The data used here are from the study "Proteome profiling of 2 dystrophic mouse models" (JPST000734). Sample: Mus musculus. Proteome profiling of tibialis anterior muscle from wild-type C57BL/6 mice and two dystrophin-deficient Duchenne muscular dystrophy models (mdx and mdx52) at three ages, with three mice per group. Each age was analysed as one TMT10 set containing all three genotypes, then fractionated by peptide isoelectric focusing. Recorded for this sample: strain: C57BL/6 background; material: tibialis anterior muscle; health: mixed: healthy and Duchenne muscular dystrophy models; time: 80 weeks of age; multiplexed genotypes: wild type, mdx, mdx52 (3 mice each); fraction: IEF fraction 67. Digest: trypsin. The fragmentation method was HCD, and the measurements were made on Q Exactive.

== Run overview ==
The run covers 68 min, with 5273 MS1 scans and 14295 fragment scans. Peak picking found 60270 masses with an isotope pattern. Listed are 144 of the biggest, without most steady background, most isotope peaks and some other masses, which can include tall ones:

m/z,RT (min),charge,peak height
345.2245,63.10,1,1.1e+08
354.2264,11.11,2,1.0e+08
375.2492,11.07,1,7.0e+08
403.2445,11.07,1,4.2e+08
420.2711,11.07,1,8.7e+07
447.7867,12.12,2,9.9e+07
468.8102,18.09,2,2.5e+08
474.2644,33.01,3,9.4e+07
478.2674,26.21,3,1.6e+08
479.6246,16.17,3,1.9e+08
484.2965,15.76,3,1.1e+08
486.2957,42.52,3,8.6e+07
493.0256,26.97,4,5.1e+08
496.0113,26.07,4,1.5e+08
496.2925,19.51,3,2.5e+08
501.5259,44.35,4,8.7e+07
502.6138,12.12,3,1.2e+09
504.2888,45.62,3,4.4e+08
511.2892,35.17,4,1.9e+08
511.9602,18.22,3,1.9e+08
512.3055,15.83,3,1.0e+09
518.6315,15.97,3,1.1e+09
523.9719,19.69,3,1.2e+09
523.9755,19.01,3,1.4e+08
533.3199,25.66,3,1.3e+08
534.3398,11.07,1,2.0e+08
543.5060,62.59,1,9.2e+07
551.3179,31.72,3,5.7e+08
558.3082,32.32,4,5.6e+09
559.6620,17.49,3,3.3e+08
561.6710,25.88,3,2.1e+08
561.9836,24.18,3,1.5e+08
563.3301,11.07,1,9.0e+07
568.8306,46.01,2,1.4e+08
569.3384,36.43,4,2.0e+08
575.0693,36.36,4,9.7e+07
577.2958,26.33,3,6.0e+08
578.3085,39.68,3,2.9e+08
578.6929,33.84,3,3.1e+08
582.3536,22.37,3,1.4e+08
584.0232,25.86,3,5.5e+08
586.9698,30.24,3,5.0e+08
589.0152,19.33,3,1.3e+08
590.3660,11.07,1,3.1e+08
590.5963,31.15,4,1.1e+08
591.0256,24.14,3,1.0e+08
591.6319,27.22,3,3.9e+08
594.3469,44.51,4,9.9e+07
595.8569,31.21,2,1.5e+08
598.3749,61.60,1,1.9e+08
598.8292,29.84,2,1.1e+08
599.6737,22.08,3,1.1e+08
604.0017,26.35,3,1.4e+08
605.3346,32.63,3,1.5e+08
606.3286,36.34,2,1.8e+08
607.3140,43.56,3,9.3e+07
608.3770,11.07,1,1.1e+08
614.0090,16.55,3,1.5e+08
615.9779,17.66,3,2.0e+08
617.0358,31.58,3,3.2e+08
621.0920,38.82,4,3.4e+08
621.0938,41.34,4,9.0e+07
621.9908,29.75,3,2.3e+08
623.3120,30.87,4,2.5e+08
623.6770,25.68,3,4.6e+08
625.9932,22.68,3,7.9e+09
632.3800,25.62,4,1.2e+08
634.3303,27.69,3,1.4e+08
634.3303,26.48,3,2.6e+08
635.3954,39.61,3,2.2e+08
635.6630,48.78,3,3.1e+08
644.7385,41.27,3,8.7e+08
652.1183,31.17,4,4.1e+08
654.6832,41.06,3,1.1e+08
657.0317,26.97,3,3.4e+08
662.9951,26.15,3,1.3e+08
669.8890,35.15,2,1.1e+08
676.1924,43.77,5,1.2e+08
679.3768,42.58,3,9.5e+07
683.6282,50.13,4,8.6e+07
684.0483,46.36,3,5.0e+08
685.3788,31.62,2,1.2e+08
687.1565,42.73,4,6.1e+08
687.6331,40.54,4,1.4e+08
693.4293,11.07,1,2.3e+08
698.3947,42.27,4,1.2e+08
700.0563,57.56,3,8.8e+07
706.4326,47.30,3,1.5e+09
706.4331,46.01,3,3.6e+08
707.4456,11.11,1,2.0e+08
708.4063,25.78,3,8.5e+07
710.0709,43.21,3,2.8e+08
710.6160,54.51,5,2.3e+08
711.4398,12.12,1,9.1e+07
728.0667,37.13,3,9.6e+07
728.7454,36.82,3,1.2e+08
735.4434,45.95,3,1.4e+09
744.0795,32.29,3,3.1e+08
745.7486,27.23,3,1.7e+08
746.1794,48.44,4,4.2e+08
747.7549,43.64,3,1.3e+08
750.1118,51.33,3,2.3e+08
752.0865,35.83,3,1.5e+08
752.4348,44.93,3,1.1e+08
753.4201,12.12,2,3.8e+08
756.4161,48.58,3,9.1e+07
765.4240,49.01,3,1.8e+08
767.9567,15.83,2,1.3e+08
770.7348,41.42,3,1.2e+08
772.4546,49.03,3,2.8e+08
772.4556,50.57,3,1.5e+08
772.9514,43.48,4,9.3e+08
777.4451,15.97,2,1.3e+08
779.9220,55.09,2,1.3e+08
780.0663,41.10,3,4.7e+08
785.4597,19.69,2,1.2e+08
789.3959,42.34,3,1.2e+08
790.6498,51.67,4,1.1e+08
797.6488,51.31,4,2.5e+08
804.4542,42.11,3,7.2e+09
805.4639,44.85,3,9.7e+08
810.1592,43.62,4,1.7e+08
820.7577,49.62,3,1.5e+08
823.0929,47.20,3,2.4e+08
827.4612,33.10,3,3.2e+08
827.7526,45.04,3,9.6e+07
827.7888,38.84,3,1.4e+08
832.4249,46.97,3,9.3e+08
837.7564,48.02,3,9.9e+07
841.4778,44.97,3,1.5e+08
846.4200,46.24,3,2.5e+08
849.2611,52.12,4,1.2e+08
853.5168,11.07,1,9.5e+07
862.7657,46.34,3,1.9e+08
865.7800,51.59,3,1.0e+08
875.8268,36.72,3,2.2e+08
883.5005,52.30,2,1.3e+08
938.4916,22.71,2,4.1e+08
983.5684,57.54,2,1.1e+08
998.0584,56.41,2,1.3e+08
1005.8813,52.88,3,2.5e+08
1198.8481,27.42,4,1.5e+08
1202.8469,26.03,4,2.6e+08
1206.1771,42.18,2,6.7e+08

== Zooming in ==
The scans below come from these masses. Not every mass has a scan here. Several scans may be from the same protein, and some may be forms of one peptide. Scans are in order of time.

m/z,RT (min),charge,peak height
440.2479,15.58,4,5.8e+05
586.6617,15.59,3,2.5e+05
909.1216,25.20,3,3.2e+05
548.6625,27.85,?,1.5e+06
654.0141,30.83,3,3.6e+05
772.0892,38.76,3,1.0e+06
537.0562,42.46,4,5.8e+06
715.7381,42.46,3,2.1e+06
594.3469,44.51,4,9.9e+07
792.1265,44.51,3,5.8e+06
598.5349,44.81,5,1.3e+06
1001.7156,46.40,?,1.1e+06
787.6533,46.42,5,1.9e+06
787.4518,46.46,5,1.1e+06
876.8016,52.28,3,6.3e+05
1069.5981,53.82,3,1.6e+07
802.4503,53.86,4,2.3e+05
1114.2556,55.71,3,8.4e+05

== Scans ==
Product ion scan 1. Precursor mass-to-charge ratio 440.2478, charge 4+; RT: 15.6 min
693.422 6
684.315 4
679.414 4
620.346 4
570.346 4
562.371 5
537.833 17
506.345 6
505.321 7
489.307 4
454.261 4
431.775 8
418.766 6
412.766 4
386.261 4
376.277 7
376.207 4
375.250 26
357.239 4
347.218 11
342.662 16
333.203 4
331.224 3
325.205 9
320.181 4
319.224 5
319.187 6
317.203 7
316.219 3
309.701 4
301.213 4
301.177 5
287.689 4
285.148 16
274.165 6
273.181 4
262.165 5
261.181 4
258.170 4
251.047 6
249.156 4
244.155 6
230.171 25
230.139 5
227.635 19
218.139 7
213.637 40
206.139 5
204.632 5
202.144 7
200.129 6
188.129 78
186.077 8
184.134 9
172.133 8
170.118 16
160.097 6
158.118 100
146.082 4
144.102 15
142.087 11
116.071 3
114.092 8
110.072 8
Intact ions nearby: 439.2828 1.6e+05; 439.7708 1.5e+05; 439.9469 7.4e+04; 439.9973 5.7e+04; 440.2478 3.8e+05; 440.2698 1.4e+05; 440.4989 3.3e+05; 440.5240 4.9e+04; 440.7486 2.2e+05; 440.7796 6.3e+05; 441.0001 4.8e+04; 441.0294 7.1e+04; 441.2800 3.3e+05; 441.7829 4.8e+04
Labelled peaks:
376.28  y1 +K[+229.1629]
505.32  y2 +E
620.35  y3 +D
489.31  y4^2 +K[+229.1629]
537.83  y5^2 +P
317.20  b1 +[+229.1629]-S
454.26  b2 +H
227.64  b2^2
285.15  b3^2 +D
684.32  b4 +D
342.66  b4^2
244.16  y2-H2O^2
110.07  immonium H
230.17  whole tag
Best hit: [+229.1629]-SHDDPK[+229.1629]DEK[+229.1629] (99%)

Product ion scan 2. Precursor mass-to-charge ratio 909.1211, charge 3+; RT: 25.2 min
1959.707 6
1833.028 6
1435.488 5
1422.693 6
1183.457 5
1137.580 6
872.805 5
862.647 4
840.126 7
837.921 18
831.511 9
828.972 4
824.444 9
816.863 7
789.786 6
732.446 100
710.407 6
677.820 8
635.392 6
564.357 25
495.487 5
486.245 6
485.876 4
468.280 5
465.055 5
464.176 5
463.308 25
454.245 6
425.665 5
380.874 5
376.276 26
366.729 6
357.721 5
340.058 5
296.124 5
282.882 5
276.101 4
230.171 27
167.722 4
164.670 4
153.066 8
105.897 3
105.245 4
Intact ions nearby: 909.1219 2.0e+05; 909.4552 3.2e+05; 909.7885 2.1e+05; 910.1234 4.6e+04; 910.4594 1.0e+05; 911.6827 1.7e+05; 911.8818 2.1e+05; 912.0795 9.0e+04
Labelled peaks:
376.28  y1 +K[+229.1629]
463.31  y2 +S
564.36  y3 +T
635.39  y4 +A
732.45  y5 +P
366.73  y5^2
831.51  y6 +V
468.28  b2 +[+229.1629]-HT
710.41  b4 +IE
824.44  b5 +N
486.25  b6^2 +M[+15.9949]
357.72  y5-H2O^2
1137.58  b8-CH4SO
276.10  int M[+15.9949]Q
230.17  whole tag
Best hit: [+229.1629]-HTIENM[+15.9949]TETSM[+15.9949]QTEVPATSK[+229.1629] (99%)

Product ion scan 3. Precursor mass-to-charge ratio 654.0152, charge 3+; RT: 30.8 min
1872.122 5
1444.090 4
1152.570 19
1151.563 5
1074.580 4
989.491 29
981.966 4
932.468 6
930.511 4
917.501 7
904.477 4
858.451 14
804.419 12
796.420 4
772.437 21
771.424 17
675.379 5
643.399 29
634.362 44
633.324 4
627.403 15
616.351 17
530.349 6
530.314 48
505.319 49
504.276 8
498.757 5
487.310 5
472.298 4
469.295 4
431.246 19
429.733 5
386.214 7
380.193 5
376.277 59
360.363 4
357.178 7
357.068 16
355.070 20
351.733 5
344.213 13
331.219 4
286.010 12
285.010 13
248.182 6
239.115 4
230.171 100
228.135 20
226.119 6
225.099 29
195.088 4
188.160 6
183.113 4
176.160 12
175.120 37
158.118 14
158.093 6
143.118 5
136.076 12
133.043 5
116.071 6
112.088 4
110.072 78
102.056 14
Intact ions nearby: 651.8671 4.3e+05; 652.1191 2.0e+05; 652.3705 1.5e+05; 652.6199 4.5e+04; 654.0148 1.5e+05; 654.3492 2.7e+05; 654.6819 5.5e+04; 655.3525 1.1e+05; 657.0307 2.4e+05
Labelled peaks:
376.28  y1 +K[+229.1629]
505.32  y2 +E
634.36  y3 +E
771.42  y4 +H
386.21  y4^2
858.45  y5 +S
429.73  y5^2
344.21  b1 +[+229.1629]-N
431.25  b2 +S
530.31  b3 +V
643.40  b4 +L
772.44  b5 +Q[+0.9840]
932.47  b6 +C[+57.0215]
989.49  b7 +G
487.31  y2-H2O
616.35  y3-H2O
904.48  a6
225.10  int SH
102.06  immonium E
110.07  immonium H
133.04  immonium C(cam)
230.17  whole tag
Best hit: [+229.1629]-NSVLQ[+0.9840]C[+57.0215]GISHEEK[+229.1629] (99%)

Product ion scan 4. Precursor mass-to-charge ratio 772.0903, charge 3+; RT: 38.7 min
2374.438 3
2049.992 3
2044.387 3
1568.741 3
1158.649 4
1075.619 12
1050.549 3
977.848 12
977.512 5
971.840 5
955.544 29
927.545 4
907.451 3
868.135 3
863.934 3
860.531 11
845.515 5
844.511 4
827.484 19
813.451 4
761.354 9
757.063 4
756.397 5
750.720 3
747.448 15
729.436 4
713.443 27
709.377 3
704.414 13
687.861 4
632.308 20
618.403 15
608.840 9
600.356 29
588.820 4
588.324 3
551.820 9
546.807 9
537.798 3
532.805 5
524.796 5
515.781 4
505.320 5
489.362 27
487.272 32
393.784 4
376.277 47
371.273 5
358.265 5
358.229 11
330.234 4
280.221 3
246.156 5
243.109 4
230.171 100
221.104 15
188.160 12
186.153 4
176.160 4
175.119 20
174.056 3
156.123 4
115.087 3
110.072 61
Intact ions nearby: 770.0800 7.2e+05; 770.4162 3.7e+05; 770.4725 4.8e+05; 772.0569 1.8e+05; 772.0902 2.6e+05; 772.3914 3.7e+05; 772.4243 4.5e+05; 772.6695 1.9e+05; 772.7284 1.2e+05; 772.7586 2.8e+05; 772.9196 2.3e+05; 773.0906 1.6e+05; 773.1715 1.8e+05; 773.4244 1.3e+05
Labelled peaks:
376.28  y1 +K[+229.1629]
489.36  y2 +L
618.40  y3 +E
747.45  y4 +E
860.53  y5 +I
1075.62  y7 +SQ
358.23  b1 +[+229.1629]-Q
487.27  b2 +E
600.36  b3 +L
713.44  b4 +I
827.48  b5 +N
955.54  b6 +Q
546.81  b7^2 +H
358.27  y1-H2O
729.44  y4-H2O
537.80  b7-H2O^2
330.23  a1
927.55  a6
243.11  int NQ
110.07  immonium H
230.17  whole tag
Best hit: [+229.1629]-QELINQHM[+15.9949]SQIEELK[+229.1629] (99%)

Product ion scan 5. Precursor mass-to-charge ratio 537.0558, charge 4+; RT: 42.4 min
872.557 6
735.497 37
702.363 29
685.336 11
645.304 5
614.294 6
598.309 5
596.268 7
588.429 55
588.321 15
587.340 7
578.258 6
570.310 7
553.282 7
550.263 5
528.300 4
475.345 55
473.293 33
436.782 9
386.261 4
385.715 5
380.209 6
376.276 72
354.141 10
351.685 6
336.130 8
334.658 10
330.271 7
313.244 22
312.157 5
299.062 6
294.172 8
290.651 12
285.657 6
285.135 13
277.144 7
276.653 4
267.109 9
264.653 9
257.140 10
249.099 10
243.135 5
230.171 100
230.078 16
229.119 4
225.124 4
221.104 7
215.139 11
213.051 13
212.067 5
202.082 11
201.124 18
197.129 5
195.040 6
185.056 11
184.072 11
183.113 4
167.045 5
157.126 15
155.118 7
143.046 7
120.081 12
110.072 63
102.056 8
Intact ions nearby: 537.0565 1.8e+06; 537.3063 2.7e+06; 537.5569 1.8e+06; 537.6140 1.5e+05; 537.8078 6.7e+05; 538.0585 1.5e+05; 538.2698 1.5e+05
Labelled peaks:
376.28  y1 +K[+229.1629]
475.35  y2 +V
588.43  y3 +L
735.50  y4 +F
872.56  y5 +H
436.78  y5^2
230.08  b2 +ND
587.34  b3 +K[+229.1629]
294.17  b3^2
702.36  b4 +D
351.69  b4^2
212.07  b2-H2O
213.05  b2-NH3
570.31  b3-NH3
285.66  b3-NH3^2
685.34  b4-NH3
202.08  a2
183.11  int LS-H2O
201.12  int LS
215.14  int IE-CO
225.12  int IE-H2O
229.12  int DI
243.14  int IE
249.10  int EH-H2O
257.14  int HF-CO
267.11  int EH
285.14  int HF
336.13  int SEH-H2O
354.14  int SEH
473.29  int DK[+229.1629]
588.32  int DK[+229.1629]D
102.06  immonium E
110.07  immonium H
120.08  immonium F
230.17  whole tag
Best hit: NDK[+229.1629]DIELSEHFLVK[+229.1629] (99%)

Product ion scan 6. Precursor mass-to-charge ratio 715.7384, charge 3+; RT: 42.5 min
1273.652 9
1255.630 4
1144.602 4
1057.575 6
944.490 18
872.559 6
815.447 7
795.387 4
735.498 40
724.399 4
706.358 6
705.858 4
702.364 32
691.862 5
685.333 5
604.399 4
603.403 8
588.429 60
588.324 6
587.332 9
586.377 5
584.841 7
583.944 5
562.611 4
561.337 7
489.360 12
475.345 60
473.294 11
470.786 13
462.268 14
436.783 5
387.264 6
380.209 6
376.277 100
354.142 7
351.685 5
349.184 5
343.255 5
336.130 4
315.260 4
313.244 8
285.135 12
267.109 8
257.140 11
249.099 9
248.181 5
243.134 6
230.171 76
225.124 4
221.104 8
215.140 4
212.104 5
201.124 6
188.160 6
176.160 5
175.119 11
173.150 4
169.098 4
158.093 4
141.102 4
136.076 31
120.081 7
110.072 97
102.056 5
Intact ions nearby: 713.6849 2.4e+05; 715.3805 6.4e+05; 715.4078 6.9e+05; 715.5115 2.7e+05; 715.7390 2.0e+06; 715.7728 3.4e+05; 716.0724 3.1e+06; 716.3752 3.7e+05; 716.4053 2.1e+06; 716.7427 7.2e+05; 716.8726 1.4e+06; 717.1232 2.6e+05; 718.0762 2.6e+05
The same neutral mass as scan 5, in a different charge state and at about the same time. Recurring here: that scan's b4, b4^2, y1, y2, y3, y4, y5 and y5^2.
Labelled peaks:
376.28  y1 +K[+229.1629]
475.35  y2 +V
588.43  y3 +L
735.50  y4 +F
872.56  y5 +H
436.78  y5^2
587.33  b3 +NDK[+229.1629]
702.36  b4 +D
351.69  b4^2
815.45  b5 +I
944.49  b6 +E
1057.58  b7 +L
1144.60  b8 +S
1273.65  b9 +E
705.86  b10^2 +H
685.33  b4-NH3
1255.63  b9-H2O
201.12  int LS
215.14  int IE-CO
225.12  int IE-H2O
243.13  int IE
249.10  int EH-H2O
257.14  int HF-CO
267.11  int EH
285.14  int HF
336.13  int SEH-H2O
354.14  int SEH
473.29  int DK[+229.1629]
586.38  int K[+229.1629]DI
588.32  int DK[+229.1629]D
102.06  immonium E
110.07  immonium H
120.08  immonium F
230.17  whole tag
706.36  b10^2 iso1
Best hit: NDK[+229.1629]DIELSEHFLVK[+229.1629] (99%)

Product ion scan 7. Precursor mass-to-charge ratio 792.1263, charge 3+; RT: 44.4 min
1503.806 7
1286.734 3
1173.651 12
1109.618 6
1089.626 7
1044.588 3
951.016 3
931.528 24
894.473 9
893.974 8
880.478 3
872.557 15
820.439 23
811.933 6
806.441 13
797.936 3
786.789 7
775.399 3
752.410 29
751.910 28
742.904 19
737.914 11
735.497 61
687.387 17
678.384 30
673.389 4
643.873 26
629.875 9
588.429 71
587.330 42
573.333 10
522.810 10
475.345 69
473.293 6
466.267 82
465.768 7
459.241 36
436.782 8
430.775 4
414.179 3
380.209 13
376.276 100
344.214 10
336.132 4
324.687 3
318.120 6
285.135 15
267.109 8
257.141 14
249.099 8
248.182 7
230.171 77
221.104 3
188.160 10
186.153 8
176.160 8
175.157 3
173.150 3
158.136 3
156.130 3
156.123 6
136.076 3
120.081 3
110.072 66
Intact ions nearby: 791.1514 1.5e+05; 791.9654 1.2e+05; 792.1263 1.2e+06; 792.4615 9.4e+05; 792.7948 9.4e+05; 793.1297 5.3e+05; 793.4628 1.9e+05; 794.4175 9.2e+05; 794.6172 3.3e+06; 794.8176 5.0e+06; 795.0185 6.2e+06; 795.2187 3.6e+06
Compared with scan 5, this peptide measures about 229.16 Da heavier. The peaks in common include scan 5's y1, y2, y3, y4, y5 and y5^2. Moved by the same mass, divided by the ion's charge: that scan's b2 to 459.24, b4 to 931.53, b4^2 to 466.27.
Labelled peaks:
376.28  y1 +K[+229.1629]
475.35  y2 +V
588.43  y3 +L
735.50  y4 +F
872.56  y5 +H
436.78  y5^2
344.21  b1 +[+229.1629]-N
459.24  b2 +D
931.53  b4 +K[+229.1629]D
466.27  b4^2
522.81  b5^2 +I
1173.65  b6 +E
587.33  b6^2
1286.73  b7 +L
643.87  b7^2
687.39  b8^2 +S
751.91  b9^2 +E
820.44  b10^2 +H
893.97  b11^2 +F
678.38  b8-H2O^2
742.90  b9-H2O^2
811.93  b10-NH3^2
249.10  int EH-H2O
257.14  int HF-CO
267.11  int EH
285.14  int HF
414.18  int EHF
473.29  int DK[+229.1629]
110.07  immonium H
120.08  immonium F
230.17  whole tag
752.41  b9^2 iso1
894.47  b11^2 iso1
Best hit: [+229.1629]-NDK[+229.1629]DIELSEHFLVK[+229.1629] (99%)

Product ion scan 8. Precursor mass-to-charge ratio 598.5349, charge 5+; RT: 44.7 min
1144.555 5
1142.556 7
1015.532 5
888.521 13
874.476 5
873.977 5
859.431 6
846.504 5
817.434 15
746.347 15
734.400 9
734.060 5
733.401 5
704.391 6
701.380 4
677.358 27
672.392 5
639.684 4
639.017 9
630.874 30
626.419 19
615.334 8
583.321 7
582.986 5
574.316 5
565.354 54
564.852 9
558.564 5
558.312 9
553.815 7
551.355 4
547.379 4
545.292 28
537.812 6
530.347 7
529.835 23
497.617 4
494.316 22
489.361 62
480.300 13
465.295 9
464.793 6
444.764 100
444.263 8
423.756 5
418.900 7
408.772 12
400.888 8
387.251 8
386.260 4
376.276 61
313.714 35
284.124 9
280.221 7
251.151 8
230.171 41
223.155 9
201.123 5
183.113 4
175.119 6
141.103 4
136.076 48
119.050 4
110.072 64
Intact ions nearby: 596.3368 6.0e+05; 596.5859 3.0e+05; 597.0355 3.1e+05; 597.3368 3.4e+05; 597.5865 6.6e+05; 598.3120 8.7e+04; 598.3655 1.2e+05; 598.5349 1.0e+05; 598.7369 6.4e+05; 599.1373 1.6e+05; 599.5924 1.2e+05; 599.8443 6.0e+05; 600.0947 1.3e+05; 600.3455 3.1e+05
Labelled peaks:
376.28  y1 +K[+229.1629]
489.36  y2 +L
626.42  y3 +H
313.71  y3^2
846.50  y5 +GY
423.76  y5^2
480.30  y6^2 +L
537.81  y7^2 +N[+0.9840]
387.25  b3^2 +[+229.1629]-K[+229.1629]GE
888.52  b4 +D
444.76  b4^2
817.43  b10^2
545.29  b10^3
873.98  b11^2 +L
582.99  b11^3
615.33  b12^3 +P
639.02  b13^3 +A
1015.53  b14^2 +N[+0.9840]
677.36  b14^3
734.06  b16^3 +LG
558.31  b6-NH3^2
223.16  int HL-CO
251.15  int HL
284.12  int PAN[+0.9840]
746.35  int PFRTED
110.07  immonium H
136.08  immonium Y
230.17  whole tag
583.32  b11^3 iso1
734.40  b16^3 iso1
874.48  b11^2 iso1
Best hit: [+229.1629]-K[+229.1629]GEDPFRTEDLPAN[+0.9840]LGYHLK[+229.1629] (98%)

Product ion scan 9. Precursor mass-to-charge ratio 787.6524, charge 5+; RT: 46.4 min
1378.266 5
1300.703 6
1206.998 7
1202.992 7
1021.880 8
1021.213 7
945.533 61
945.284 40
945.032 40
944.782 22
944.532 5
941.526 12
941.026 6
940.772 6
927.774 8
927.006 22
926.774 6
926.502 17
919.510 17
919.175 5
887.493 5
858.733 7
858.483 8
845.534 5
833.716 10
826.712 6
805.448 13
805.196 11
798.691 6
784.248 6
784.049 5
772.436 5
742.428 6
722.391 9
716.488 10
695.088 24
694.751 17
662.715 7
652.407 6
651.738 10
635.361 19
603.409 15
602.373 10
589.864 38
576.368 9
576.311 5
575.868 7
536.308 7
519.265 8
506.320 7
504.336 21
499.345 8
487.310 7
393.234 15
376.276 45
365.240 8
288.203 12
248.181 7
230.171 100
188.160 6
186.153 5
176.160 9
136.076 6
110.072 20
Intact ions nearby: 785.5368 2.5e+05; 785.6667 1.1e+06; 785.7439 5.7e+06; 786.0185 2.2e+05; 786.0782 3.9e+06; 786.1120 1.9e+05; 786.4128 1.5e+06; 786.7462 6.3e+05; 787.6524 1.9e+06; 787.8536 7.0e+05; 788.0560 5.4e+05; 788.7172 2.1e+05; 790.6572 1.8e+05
Labelled peaks:
376.28  y1 +K[+229.1629]
504.34  y2 +Q
603.41  y3 +V
716.49  y4 +I
845.53  y5 +E
651.74  y10^3
694.75  y11^3 +E
1378.27  y17^2
919.18  y17^3
393.23  b1 +[+229.1629]-Y
506.32  b2 +L
635.36  b3 +E
722.39  b4 +S
589.86  b6^2 +VK[+229.1629]
926.50  b12^2
487.31  y2-NH3
365.24  a1
784.05  prec-NH3^5
136.08  immonium Y
230.17  whole tag
695.09  y11^3 iso1
784.25  prec-NH3^5 iso1
919.51  y17^3 iso1
927.01  b12^2 iso1
Best hit: [+229.1629]-YLESVK[+229.1629]PFANEDEYK[+229.1629]K[+229.1629]TEEIVQK[+229.1629] selected as M+1 (99%)

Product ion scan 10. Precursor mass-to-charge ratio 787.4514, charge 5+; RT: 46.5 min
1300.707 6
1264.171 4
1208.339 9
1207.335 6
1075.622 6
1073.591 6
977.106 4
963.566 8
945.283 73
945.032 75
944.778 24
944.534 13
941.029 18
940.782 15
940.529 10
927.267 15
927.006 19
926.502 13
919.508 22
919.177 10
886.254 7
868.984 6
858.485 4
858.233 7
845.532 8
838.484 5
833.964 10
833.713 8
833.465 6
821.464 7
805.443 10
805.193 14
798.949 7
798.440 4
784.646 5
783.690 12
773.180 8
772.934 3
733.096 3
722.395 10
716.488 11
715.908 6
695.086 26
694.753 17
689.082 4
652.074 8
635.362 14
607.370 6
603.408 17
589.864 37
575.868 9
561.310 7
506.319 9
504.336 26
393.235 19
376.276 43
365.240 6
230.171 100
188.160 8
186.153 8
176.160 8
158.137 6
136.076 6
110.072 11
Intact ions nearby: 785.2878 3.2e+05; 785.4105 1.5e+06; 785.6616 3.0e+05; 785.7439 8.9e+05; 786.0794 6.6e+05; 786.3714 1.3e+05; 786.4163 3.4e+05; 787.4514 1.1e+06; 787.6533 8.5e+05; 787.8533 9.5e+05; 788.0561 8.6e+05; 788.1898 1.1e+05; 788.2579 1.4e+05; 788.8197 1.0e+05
Labelled peaks:
376.28  y1 +K[+229.1629]
504.34  y2 +Q
603.41  y3 +V
716.49  y4 +I
845.53  y5 +E
1075.62  y7 +TE
977.11  y10^2 +YK[+229.1629]K[+229.1629]
694.75  y11^3 +E
733.10  y12^3 +D
919.18  y17^3
393.24  b1 +[+229.1629]-Y
506.32  b2 +L
635.36  b3 +E
722.40  b4 +S
821.46  b5 +V
589.86  b6^2 +K[+229.1629]
868.98  b11^2
926.50  b12^2 +D
365.24  a1
607.37  a3
136.08  immonium Y
230.17  whole tag
695.09  y11^3 iso1
919.51  y17^3 iso1
927.01  b12^2 iso1
Best hit: [+229.1629]-YLESVK[+229.1629]PFANEDEYK[+229.1629]K[+229.1629]TEEIVQK[+229.1629] (99%)

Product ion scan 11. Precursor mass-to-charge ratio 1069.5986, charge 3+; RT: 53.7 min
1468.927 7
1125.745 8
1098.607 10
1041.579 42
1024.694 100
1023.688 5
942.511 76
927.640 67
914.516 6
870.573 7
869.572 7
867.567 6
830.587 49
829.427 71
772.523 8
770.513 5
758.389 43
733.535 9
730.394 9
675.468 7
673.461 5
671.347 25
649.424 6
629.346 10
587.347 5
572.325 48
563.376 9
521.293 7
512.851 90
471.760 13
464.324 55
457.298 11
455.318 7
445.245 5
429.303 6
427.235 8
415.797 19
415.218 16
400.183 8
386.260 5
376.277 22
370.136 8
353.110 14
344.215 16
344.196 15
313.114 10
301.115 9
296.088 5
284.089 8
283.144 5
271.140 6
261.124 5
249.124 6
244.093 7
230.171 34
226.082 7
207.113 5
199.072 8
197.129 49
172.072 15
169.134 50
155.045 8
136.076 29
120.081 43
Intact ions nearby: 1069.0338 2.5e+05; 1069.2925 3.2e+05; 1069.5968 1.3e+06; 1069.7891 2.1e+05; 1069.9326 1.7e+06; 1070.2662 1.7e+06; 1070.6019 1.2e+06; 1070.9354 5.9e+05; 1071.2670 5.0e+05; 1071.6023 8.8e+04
Labelled peaks:
376.28  y1 +K[+229.1629]
733.54  y2 +K[+229.1629]
830.59  y3 +P
415.80  y3^2
927.64  y4 +P
464.32  y4^2
1024.69  y5 +P
512.85  y5^2
1125.75  y6 +T
563.38  y6^2
1468.93  y9 +PVF
344.22  b1 +[+229.1629]-N
457.30  b2 +I
572.33  b3 +D
629.35  b4 +G
758.39  b5 +E
829.43  b6 +A
942.51  b7 +L
1041.58  b8 +V
1098.61  b9 +G
429.30  a2
730.39  a5
914.52  a7
169.13  int PV-CO
172.07  int GN
197.13  int PV
226.08  int NE-H2O
244.09  int NE
249.12  int FT
261.12  int YP
271.14  int VGN
301.12  int GNE
344.20  int PVF
400.18  int VGNE
445.25  int PVFT
455.32  int PK[+229.1629]
649.42  int PPPK[+229.1629]
120.08  immonium F
136.08  immonium Y
230.17  whole tag
Best hit: [+229.1629]-NIDGEALVGNESFYPVFTPPPK[+229.1629]K[+229.1629] (99%)

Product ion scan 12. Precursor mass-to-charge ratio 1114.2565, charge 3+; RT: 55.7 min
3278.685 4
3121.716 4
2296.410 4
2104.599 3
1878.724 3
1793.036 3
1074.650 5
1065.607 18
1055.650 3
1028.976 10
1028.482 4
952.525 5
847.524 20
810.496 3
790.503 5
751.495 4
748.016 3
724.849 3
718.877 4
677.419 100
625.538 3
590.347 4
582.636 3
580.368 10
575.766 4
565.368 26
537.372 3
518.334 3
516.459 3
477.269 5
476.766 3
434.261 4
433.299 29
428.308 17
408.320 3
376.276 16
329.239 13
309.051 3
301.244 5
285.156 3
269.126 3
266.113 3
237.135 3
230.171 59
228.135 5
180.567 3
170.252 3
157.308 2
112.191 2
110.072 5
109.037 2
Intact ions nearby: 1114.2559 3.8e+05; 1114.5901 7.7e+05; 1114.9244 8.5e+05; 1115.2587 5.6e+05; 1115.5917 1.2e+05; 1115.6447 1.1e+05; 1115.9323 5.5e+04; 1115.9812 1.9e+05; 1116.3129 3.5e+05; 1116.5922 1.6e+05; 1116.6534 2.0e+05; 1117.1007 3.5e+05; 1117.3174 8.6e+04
Labelled peaks:
376.28  y1 +K[+229.1629]
433.30  y2 +G
580.37  y3 +F
677.42  y4 +P
790.50  y5 +L
847.52  y6 +G
1074.65  y8 +NL
329.24  b1 +[+229.1629]-V
428.31  b2 +V
565.37  b3 +H
952.53  b6 +IC[+57.0215]N
476.77  b6^2
1065.61  b7 +L
301.24  a1
537.37  a3
228.14  int NL
237.14  int VH
285.16  int NLG
110.07  immonium H
230.17  whole tag
Best hit: [+229.1629]-VVHIC[+57.0215]NLPEGSC[+57.0215]TENDVINLGLPFGK[+229.1629] (90%)

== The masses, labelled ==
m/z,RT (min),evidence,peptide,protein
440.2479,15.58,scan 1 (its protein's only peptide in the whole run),[+229.1629]-SHDDPK[+229.1629]DEK[+229.1629],Mettl1 (rests on one peptide)
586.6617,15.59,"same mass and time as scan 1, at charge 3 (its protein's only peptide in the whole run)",[+229.1629]-SHDDPK[+229.1629]DEK[+229.1629],Mettl1 (rests on one peptide)
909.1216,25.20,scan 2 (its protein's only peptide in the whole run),[+229.1629]-HTIENM[+15.9949]TETSM[+15.9949]QTEVPATSK[+229.1629],Cobll1 (rests on one peptide)
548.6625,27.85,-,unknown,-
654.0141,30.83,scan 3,[+229.1629]-NSVLQ[+0.9840]C[+57.0215]GISHEEK[+229.1629],Ampd1
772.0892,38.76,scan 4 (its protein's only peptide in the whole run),[+229.1629]-QELINQHM[+15.9949]SQIEELK[+229.1629],Akap9 (rests on one peptide)
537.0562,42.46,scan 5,NDK[+229.1629]DIELSEHFLVK[+229.1629],Myom2
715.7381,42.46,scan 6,NDK[+229.1629]DIELSEHFLVK[+229.1629],Myom2
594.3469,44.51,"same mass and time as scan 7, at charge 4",[+229.1629]-NDK[+229.1629]DIELSEHFLVK[+229.1629],Myom2
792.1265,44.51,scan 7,[+229.1629]-NDK[+229.1629]DIELSEHFLVK[+229.1629],Myom2
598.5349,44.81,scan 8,[+229.1629]-K[+229.1629]GEDPFRTEDLPAN[+0.9840]LGYHLK[+229.1629],Ampd1
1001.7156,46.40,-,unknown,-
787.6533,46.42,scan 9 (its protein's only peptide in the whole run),[+229.1629]-YLESVK[+229.1629]PFANEDEYK[+229.1629]K[+229.1629]TEEIVQK[+229.1629] selected as M+1,Crot (rests on one peptide)
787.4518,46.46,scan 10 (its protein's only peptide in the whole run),[+229.1629]-YLESVK[+229.1629]PFANEDEYK[+229.1629]K[+229.1629]TEEIVQK[+229.1629],Crot (rests on one peptide)
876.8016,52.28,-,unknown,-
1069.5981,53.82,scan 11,[+229.1629]-NIDGEALVGNESFYPVFTPPPK[+229.1629]K[+229.1629],Ampd1
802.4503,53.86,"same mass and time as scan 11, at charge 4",[+229.1629]-NIDGEALVGNESFYPVFTPPPK[+229.1629]K[+229.1629],Ampd1
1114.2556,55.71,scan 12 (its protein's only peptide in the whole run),[+229.1629]-VVHIC[+57.0215]NLPEGSC[+57.0215]TENDVINLGLPFGK[+229.1629],Rbm20 (rests on one peptide)

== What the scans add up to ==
- Scans 3, 8 and 11: 3 peptides of AMP deaminase 1 (Ampd1, Q3V1D3). These scans cover residues 166-207 and 683-695 of its 745 residues.